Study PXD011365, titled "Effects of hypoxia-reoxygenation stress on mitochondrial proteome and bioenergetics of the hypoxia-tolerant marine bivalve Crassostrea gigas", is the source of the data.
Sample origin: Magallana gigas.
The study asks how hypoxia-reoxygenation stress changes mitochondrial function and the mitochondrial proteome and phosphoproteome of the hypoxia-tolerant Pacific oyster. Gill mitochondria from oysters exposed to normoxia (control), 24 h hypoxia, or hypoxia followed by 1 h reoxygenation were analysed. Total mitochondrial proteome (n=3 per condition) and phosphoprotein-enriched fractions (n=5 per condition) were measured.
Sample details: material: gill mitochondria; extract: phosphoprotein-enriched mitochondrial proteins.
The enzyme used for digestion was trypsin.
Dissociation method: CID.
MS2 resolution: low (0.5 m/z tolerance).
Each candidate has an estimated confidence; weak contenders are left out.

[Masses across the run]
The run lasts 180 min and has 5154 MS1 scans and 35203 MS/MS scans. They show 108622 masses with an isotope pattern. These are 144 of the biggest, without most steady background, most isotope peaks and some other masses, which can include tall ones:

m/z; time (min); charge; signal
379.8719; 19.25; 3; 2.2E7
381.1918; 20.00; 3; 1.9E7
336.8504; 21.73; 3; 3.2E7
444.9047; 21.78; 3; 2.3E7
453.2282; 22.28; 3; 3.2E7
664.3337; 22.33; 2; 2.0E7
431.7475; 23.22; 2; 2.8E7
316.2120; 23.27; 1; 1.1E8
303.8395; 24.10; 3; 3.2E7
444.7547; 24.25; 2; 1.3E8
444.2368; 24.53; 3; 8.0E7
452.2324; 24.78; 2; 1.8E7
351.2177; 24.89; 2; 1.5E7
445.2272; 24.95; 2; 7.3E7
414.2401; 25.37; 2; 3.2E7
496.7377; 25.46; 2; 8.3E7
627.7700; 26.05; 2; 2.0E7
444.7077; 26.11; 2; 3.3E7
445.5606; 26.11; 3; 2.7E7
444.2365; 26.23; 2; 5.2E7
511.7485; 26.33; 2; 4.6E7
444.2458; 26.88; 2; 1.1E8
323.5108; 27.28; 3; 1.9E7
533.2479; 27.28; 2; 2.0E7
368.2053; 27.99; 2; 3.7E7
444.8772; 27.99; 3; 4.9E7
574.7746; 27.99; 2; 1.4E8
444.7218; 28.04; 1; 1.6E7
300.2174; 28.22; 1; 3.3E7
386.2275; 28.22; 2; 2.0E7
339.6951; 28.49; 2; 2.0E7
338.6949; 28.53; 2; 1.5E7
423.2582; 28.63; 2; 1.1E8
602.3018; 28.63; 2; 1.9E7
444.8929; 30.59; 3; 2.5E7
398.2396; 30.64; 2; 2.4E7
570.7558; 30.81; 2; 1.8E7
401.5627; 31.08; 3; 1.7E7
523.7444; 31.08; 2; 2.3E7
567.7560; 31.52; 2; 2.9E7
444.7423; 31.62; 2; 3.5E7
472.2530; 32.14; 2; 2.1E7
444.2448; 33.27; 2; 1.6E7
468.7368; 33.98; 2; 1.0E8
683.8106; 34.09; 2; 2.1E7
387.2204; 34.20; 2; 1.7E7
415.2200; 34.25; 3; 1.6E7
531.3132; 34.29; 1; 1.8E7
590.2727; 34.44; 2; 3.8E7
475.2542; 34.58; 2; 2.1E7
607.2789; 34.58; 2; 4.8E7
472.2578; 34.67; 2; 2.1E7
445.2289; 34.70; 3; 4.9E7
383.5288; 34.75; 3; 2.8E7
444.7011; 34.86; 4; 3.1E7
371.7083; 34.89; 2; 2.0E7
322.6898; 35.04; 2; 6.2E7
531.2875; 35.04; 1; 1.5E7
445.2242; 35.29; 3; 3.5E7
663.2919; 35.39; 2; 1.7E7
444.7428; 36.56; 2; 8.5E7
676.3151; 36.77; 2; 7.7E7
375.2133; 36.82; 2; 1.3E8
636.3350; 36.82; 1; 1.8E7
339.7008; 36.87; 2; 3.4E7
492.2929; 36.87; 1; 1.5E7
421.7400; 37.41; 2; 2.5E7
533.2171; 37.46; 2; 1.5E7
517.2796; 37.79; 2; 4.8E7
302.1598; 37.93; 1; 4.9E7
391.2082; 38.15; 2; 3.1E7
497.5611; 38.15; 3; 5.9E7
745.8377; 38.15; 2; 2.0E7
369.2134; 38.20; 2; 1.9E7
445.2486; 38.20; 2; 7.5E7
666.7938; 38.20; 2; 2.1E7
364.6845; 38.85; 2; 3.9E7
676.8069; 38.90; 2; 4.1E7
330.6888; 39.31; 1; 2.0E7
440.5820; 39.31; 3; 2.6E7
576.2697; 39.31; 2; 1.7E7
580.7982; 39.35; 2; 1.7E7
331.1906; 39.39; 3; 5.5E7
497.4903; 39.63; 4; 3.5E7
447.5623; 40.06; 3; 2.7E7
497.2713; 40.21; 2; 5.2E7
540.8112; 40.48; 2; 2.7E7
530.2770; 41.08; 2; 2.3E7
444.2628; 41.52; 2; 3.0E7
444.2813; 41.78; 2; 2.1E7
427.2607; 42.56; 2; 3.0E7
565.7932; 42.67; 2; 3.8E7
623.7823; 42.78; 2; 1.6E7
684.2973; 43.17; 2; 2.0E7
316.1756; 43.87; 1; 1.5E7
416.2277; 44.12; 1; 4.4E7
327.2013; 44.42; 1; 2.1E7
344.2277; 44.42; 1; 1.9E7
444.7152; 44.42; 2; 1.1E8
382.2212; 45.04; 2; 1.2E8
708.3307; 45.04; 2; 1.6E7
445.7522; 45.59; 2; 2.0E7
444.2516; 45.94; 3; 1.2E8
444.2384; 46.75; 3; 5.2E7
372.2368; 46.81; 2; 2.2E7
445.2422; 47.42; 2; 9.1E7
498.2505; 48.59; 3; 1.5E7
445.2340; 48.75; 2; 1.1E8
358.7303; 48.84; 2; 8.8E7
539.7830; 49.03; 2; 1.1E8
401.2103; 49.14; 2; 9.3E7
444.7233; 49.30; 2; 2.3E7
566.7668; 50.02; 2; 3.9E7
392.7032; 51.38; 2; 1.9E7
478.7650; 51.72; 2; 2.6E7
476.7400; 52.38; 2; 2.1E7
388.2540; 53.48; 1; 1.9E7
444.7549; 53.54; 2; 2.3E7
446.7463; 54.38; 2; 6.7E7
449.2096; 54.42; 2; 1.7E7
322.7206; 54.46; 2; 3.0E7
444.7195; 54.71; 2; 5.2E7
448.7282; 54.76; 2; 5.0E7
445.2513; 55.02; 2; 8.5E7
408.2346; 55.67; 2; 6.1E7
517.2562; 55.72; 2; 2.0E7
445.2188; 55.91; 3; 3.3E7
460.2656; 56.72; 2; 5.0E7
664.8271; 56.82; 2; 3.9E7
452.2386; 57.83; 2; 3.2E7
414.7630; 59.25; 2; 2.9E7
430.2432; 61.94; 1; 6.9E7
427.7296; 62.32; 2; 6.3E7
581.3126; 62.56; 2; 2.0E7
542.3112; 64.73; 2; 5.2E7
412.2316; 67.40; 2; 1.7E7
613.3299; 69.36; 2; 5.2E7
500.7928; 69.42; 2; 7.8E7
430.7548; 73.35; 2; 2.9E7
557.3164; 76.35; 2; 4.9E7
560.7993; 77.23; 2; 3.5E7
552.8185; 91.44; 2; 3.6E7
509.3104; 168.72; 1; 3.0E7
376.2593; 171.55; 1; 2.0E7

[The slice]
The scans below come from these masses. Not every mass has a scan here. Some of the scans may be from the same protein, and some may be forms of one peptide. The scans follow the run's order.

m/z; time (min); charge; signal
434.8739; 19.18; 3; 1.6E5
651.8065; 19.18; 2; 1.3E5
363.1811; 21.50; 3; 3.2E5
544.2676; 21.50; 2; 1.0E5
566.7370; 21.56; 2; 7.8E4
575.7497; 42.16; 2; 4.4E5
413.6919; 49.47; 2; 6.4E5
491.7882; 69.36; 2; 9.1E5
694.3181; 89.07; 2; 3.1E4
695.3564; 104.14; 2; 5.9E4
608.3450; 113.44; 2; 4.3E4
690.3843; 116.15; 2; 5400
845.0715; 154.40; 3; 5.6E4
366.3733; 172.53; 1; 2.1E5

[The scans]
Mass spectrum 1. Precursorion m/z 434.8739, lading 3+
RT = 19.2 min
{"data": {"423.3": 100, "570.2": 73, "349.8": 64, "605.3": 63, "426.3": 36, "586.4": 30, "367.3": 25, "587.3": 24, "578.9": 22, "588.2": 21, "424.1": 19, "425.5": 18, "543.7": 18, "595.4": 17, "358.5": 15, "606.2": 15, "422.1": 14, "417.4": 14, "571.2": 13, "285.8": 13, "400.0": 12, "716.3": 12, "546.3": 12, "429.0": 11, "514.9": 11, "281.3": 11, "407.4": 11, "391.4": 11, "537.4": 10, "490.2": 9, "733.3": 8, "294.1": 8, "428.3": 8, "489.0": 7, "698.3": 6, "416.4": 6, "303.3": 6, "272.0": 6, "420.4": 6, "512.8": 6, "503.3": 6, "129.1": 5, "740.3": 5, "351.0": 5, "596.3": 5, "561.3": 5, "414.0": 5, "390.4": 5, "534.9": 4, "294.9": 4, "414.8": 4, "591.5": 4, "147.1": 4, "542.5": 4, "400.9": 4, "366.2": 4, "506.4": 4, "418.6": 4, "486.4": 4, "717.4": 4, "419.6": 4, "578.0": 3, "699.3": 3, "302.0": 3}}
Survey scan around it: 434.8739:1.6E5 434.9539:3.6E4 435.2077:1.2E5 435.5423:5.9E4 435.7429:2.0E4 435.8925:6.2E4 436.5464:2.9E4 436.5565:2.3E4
Sequence: HEVGFQDNTQK - 99%
Protein: Endoplasmic reticulum-Golgi intermediate compartment protein 1 (A0A8W8J218, Magallana gigas)
Interpreted peaks: y1 at 147.1 | b5^2 at 285.8 | y5^2 at 303.3 | b6^2 at 349.8 | b3 at 366.2 | y6^2 at 367.3 | b7^2 at 407.4 | b4 at 423.3 | b4 isotope at 424.1 | precursor-18^3 at 429.0 | y4 at 490.2 | b9^2 at 514.9 | b5 at 570.2 | b5 isotope at 571.2 | b10^2 at 578.9 | y5 at 605.3 | y5 isotope at 606.2 | b6 at 698.3 | b6 isotope at 699.3 | y6 at 733.3

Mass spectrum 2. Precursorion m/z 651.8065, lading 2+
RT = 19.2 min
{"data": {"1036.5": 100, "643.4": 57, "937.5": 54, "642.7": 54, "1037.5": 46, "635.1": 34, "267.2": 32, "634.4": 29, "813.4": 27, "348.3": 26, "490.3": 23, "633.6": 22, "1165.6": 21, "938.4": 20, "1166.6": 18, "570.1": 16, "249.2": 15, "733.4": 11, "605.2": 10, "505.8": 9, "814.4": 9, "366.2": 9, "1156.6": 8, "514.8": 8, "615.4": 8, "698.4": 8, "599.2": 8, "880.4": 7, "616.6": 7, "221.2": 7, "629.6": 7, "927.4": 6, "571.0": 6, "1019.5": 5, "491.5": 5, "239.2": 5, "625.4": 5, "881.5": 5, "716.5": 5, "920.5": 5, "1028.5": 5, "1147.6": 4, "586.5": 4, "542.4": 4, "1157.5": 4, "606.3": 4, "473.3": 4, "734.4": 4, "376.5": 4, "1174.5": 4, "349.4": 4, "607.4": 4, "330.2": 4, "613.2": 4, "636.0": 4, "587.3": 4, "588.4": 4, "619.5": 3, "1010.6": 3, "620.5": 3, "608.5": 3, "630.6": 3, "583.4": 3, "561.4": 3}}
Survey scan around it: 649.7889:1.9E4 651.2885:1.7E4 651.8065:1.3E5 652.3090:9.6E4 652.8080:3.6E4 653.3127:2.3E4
The same neutral mass as scan 1, at another charge and at about the same time. Shared peaks include scan 1's b3, b6, b9^2, y4, y5 and y6.
Sequence: HEVGFQDNTQK - 99%
Protein: Endoplasmic reticulum-Golgi intermediate compartment protein 1 (A0A8W8J218, Magallana gigas)
Interpreted peaks: a2 at 239.2 | b2-18 at 249.2 | b2 at 267.2 | b3-18 at 348.3 | b3 at 366.2 | y4-17 at 473.3 | y4 at 490.3 | b9^2 at 514.8 | a5 at 542.4 | y10^2 at 583.4 | y5 at 605.2 | y5 isotope at 606.3 | precursor-18^2 at 642.7 | b6 at 698.4 | y6 at 733.4 | y6 isotope at 734.4 | b7 at 813.4 | b7 isotope at 814.4 | y7 at 880.4 | y7 isotope at 881.5 | y8-17 at 920.5 | b8 at 927.4 | y8 at 937.5 | y8 isotope at 938.4 | b9-18 at 1010.6 | y9-17 at 1019.5 | b9 at 1028.5 | y9 at 1036.5 | y9 isotope at 1037.5 | y10-18 at 1147.6 | b10 at 1156.6 | b10 isotope at 1157.5 | y10 at 1165.6 | y10 isotope at 1166.6

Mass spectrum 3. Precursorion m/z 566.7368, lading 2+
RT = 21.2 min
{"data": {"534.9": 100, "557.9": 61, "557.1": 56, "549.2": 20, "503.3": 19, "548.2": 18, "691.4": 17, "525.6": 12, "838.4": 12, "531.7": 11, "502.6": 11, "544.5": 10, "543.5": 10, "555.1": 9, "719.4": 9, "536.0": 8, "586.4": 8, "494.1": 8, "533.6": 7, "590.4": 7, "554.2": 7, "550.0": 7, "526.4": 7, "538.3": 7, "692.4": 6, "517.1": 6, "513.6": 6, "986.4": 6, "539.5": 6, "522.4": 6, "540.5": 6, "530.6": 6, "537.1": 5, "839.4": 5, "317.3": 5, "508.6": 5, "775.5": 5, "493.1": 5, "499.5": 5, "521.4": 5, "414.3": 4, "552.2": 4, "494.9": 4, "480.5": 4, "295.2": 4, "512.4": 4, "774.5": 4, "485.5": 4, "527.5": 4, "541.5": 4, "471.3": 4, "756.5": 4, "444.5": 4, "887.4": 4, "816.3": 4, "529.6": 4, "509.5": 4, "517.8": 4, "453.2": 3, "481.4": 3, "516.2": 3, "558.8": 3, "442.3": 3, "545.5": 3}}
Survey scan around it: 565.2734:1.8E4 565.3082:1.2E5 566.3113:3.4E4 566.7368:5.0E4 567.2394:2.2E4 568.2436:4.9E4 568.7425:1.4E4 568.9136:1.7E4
Sequence: unknown

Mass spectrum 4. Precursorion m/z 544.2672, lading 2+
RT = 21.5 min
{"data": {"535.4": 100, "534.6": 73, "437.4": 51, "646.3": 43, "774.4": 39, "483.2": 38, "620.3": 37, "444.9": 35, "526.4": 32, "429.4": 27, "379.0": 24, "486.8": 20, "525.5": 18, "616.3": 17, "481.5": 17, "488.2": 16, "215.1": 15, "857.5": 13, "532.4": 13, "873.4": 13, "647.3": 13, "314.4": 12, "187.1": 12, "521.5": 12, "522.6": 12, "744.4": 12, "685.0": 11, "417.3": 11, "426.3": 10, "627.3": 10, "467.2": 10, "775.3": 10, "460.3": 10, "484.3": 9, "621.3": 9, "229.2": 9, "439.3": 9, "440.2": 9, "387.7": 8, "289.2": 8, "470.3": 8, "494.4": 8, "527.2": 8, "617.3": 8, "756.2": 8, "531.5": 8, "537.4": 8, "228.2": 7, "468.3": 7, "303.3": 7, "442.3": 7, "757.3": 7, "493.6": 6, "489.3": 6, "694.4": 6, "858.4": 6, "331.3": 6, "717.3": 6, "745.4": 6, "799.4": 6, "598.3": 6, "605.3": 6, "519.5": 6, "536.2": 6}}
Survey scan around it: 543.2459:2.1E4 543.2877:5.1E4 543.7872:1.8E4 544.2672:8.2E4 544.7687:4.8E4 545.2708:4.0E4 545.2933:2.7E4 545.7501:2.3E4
Sequence: DVVQYGHGGR - 99%
Protein: Endoplasmic reticulum-Golgi intermediate compartment protein 1 (A0A8W8J218, Magallana gigas)
Interpreted peaks: a2 at 187.1 | b2 at 215.1 | y3 at 289.2 | y7^2 at 387.7 | y4 at 426.3 | y8^2 at 437.4 | b4 at 442.3 | y5 at 483.2 | y5 isotope at 484.3 | y9^2 at 486.8 | precursor-18^2 at 535.4 | b5 at 605.3 | y6 at 646.3 | y6 isotope at 647.3 | y7 at 774.4 | y7 isotope at 775.3 | b7 at 799.4 | y8 at 873.4

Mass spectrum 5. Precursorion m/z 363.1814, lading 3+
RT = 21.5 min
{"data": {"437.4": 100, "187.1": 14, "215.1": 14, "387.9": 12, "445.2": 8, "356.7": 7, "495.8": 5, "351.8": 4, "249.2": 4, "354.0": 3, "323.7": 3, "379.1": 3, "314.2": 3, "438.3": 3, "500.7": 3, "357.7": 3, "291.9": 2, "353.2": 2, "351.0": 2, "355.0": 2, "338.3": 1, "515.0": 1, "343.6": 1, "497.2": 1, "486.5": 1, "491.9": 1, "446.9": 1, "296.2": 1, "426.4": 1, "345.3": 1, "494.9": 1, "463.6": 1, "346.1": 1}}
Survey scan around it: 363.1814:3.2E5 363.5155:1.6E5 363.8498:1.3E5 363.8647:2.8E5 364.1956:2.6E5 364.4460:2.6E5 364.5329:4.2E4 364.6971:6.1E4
Same neutral mass as scan 4, at another charge and at about the same time. Recurring here: that scan's b2, y7^2 and y8^2.
Sequence: DVVQYGHGGR - 95%
Protein: Endoplasmic reticulum-Golgi intermediate compartment protein 1 (A0A8W8J218, Magallana gigas)
Interpreted peaks: a2 at 187.1 | b2 at 215.1 | b3 at 314.2 | y6^2 at 323.7 | y7^2 at 387.9 | y8^2 at 437.4

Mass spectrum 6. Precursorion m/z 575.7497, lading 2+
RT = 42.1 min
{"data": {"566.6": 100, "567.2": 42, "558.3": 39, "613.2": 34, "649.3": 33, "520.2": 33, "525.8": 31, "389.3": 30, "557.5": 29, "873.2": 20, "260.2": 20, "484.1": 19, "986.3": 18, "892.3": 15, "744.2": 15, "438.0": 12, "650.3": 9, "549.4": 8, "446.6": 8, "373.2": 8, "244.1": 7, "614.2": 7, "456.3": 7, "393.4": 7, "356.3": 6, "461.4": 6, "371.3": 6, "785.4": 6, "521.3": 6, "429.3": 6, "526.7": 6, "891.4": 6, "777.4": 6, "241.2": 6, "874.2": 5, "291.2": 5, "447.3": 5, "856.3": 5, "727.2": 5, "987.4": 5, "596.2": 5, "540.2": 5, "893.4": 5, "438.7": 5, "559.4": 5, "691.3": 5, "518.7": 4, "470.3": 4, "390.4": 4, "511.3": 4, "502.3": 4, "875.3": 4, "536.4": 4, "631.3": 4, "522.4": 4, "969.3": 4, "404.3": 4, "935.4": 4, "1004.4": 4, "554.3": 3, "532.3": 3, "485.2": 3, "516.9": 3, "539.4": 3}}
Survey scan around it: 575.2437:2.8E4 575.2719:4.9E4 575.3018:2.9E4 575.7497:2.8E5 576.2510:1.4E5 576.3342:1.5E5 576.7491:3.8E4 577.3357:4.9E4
Sequence: EEDQEMELK - 99%
Protein: Heat shock protein beta-1 (CGI_10017582, K1R1K6, Magallana gigas)
Interpreted peaks: y2 at 260.2 | y3-18 at 371.3 | y3 or y6^2 at 389.3 | b4-18 at 484.1 | y4 at 520.2 | y4 isotope at 521.3 | precursor-18^2 at 566.6 | b5-18 at 613.2 | y5 at 649.3 | y5 isotope at 650.3 | b6-18 at 744.2 | y6 at 777.4 | b7-18 at 873.2 | b7 at 891.4 | y7 at 892.3 | y7 isotope at 893.4 | b8-18 at 986.3

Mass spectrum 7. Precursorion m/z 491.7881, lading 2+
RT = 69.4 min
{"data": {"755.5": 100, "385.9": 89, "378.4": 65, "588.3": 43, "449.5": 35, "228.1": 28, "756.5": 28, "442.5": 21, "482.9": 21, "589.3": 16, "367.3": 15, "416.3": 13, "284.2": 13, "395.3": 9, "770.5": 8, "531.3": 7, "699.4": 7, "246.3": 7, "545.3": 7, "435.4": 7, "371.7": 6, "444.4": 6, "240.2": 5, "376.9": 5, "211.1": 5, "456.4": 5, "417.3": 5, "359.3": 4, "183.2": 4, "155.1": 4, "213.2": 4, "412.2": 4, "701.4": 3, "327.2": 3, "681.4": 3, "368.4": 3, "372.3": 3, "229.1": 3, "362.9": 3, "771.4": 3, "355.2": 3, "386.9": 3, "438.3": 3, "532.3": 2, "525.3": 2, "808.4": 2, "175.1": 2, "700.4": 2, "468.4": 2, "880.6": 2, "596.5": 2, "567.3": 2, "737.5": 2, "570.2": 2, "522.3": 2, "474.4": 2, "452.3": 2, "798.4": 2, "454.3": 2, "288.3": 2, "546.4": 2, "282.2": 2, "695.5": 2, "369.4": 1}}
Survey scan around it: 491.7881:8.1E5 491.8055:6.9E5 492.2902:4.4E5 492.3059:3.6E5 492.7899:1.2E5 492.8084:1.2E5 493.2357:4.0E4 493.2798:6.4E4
Sequence: not identified

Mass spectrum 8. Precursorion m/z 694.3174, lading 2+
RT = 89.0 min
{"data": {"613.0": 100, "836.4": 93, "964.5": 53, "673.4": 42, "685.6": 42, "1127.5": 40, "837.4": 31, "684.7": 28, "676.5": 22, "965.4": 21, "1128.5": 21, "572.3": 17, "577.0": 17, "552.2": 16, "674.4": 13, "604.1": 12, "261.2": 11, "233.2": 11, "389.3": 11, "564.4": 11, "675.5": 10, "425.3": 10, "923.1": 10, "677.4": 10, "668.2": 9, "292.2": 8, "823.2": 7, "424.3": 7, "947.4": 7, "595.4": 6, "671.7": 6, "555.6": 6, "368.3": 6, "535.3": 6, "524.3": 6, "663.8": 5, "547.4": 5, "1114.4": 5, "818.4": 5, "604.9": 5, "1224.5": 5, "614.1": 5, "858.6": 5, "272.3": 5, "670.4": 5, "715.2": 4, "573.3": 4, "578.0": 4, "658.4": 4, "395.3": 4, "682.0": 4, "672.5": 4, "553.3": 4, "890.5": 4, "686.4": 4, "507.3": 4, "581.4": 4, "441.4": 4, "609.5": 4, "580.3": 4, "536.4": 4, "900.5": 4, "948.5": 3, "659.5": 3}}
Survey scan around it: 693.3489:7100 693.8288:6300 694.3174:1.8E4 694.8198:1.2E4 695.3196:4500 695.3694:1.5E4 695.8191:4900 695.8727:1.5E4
Sequence: YPYQYTFSYR - 99%
Protein: Endoplasmic reticulum-Golgi intermediate compartment protein 1 (A0A8W8J218, Magallana gigas)
Interpreted peaks: a2 at 233.2 | b2 at 261.2 | b3 at 424.3 | y3 at 425.3 | a4 at 524.3 | b4-17 at 535.3 | b4 at 552.2 | b4 isotope at 553.3 | y8^2 at 564.4 | y4 at 572.3 | y4 isotope at 573.3 | y9^2 at 613.0 | y5 at 673.4 | y5 isotope at 674.4 | precursor-18^2 at 685.6 | b5 at 715.2 | y6-18 at 818.4 | y6 at 836.4 | y6 isotope at 837.4 | y7-17 at 947.4 | y7-17 isotope at 948.5 | y7 at 964.5 | y7 isotope at 965.4 | y8 at 1127.5 | y8 isotope at 1128.5 | y9 at 1224.5

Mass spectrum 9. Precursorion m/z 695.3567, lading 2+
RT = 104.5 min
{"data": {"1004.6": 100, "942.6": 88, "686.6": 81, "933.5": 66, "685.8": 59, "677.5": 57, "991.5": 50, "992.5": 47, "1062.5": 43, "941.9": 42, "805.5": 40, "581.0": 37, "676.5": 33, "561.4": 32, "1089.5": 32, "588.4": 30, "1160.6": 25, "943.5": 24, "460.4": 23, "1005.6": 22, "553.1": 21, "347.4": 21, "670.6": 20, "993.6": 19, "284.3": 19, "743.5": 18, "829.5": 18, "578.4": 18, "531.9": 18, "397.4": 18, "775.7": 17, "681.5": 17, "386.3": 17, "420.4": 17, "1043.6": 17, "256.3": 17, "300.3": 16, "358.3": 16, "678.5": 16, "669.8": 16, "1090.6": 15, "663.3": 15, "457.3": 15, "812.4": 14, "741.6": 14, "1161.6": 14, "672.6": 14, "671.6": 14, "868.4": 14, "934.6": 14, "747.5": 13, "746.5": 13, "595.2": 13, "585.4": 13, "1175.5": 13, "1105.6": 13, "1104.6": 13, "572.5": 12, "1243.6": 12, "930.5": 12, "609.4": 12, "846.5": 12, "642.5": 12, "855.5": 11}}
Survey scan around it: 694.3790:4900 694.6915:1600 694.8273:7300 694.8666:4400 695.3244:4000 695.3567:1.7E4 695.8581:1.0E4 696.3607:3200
Sequence: GDNVAQLMTLAEK - 99%
Protein: peptidyl-tRNA hydrolase (CGI_10003857, K1QII7, Magallana gigas)
Interpreted peaks: a4 at 358.3 | b4 at 386.3 | b5 at 457.3 | y4 at 460.4 | y5 at 561.4 | b6 at 585.4 | y11^2 at 609.4 | precursor-18^2 at 686.6 | y7 at 805.5 | b8-17 at 812.4 | b8 at 829.5 | b9 at 930.5 | y8 at 933.5 | y8 isotope at 934.6 | y9 at 1004.6 | y9 isotope at 1005.6 | b10 at 1043.6 | b12 at 1243.6

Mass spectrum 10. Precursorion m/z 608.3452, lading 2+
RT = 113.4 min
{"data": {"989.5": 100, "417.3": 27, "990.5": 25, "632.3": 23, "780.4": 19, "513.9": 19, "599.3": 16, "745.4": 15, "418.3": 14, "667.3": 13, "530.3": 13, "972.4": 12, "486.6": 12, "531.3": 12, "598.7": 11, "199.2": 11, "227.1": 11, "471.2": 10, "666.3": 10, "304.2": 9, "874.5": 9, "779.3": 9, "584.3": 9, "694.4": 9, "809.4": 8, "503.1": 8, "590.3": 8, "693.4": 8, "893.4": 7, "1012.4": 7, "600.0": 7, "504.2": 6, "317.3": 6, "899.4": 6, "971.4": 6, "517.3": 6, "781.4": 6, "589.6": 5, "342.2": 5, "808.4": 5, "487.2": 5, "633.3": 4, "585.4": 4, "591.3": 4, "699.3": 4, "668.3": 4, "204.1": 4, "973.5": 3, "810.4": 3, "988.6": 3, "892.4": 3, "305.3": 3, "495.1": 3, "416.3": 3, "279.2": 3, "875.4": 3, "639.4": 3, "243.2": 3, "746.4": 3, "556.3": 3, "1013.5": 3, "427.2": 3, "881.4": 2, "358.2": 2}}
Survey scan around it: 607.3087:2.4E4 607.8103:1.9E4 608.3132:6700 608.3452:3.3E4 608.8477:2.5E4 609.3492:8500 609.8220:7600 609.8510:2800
Sequence: LIDEIDTVLGK - 99%
Protein: Cytochrome P450 3A24 (A0A8W8MXI5, Magallana gigas)
Interpreted peaks: a2 at 199.2 | y2 at 204.1 | b2 at 227.1 | y3 at 317.3 | b3 at 342.2 | y4 at 416.3 | b4 at 471.2 | y5 at 517.3 | a5 at 556.3 | b5 at 584.3 | b5 isotope at 585.4 | precursor-18^2 at 599.3 | y6 at 632.3 | y6 isotope at 633.3 | b6 at 699.3 | y7 at 745.4 | y7 isotope at 746.4 | y8 at 874.5 | y8 isotope at 875.4 | b8-18 at 881.4 | b8 at 899.4 | y9-18 at 971.4 | y9-17 at 972.4 | y9-17 isotope at 973.5 | y9 at 989.5 | y9 isotope at 990.5 | b9 at 1012.4 | b9 isotope at 1013.5

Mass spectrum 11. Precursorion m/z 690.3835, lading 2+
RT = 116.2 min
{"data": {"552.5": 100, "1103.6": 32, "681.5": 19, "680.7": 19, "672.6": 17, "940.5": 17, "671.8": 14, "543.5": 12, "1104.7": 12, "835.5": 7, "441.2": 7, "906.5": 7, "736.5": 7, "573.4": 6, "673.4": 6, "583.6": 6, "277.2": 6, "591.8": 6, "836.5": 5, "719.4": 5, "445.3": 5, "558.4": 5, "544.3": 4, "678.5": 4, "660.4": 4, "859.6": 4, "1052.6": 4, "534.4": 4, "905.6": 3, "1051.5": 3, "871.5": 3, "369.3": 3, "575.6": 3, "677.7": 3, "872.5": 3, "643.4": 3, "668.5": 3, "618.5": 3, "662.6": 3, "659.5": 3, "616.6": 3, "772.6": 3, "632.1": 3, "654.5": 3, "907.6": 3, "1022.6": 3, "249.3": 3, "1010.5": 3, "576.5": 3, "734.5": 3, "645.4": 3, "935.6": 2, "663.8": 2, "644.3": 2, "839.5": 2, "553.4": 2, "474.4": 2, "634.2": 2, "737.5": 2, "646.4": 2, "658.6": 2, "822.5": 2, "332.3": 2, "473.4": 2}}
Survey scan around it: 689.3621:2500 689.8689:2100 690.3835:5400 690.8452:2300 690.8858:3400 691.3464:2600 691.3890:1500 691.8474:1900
Sequence: FEPFSTIIIQGK - 99%
Protein: WD repeat and coiled-coil-containing protein (A0A8W8J5I6, Magallana gigas)
Interpreted peaks: a2 at 249.3 | b2 at 277.2 | y3 at 332.3 | y4 at 445.3 | y10-18^2 at 543.5 | y10^2 at 552.5 | y5 at 558.4 | y6-17 at 654.5 | precursor-18^2 at 681.5 | y7 at 772.6 | b7 at 822.5 | y8 at 859.6 | b8 at 935.6 | y10 at 1103.6 | y10 isotope at 1104.7

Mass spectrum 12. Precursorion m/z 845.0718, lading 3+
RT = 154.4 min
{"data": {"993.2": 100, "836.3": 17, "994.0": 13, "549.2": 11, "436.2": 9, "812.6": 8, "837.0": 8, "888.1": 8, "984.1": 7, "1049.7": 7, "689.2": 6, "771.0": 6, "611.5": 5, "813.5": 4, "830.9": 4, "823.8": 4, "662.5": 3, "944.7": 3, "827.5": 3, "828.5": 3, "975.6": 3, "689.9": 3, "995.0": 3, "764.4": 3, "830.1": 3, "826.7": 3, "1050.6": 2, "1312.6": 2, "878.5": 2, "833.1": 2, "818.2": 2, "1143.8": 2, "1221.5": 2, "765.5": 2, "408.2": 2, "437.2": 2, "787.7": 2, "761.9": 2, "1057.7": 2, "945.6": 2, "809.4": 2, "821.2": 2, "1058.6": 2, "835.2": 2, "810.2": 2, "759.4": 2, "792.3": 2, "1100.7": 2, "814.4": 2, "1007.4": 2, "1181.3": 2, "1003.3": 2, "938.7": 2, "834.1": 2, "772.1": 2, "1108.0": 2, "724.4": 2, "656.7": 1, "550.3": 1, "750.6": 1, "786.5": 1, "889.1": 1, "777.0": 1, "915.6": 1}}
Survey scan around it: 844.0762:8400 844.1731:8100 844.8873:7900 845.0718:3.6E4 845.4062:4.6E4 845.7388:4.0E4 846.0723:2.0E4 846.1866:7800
Sequence: (ac)-MDFLPISFYRPGYQAQGTPM(ox)R - 90%
Protein: Heat shock protein beta-1 (CGI_10017582, K1R1K6, Magallana gigas)
Interpreted peaks: a3 at 408.2 | b3 at 436.2 | b3 isotope at 437.2 | b4 at 549.2 | b4 isotope at 550.3 | y11^2 at 611.5 | y13^2 at 771.0 | y14-17^2 at 836.3 | y15^2 at 888.1 | y16^2 at 944.7 | y17^2 at 993.2 | y11 at 1221.5 | b10 at 1312.6

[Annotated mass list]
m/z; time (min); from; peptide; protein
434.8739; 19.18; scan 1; HEVGFQDNTQK; Endoplasmic reticulum-Golgi intermediate compartment protein 1 (A0A8W8J218)
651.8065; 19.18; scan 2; HEVGFQDNTQK; Endoplasmic reticulum-Golgi intermediate compartment protein 1 (A0A8W8J218)
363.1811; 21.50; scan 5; DVVQYGHGGR; Endoplasmic reticulum-Golgi intermediate compartment protein 1 (A0A8W8J218)
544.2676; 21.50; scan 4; DVVQYGHGGR; Endoplasmic reticulum-Golgi intermediate compartment protein 1 (A0A8W8J218)
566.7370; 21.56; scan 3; unknown; -
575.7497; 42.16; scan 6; EEDQEMELK; Heat shock protein beta-1 (K1R1K6)
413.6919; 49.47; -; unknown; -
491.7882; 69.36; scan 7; unknown; -
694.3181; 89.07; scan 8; YPYQYTFSYR; Endoplasmic reticulum-Golgi intermediate compartment protein 1 (A0A8W8J218)
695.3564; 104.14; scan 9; GDNVAQLMTLAEK; peptidyl-tRNA hydrolase (K1QII7)
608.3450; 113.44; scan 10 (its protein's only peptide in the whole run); LIDEIDTVLGK; Cytochrome P450 3A24 (A0A8W8MXI5) (rests on one peptide)
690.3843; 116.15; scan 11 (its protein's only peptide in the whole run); FEPFSTIIIQGK; WD repeat and coiled-coil-containing protein (A0A8W8J5I6) (rests on one peptide)
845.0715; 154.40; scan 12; (ac)-MDFLPISFYRPGYQAQGTPM(ox)R; Heat shock protein beta-1 (K1R1K6)
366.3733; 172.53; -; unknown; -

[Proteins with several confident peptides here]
- Scans 1, 2, 4, 5 and 8: 3 peptides of Endoplasmic reticulum-Golgi intermediate compartment protein 1 (A0A8W8J218, Magallana gigas). These scans cover residues 95-105 and 205-224 of its 290 residues.
- Scans 6 and 12: 2 peptides of Heat shock protein beta-1 (CGI_10017582, K1R1K6, Magallana gigas). These scans cover residues 1-21 and 129-137 of its 241 residues.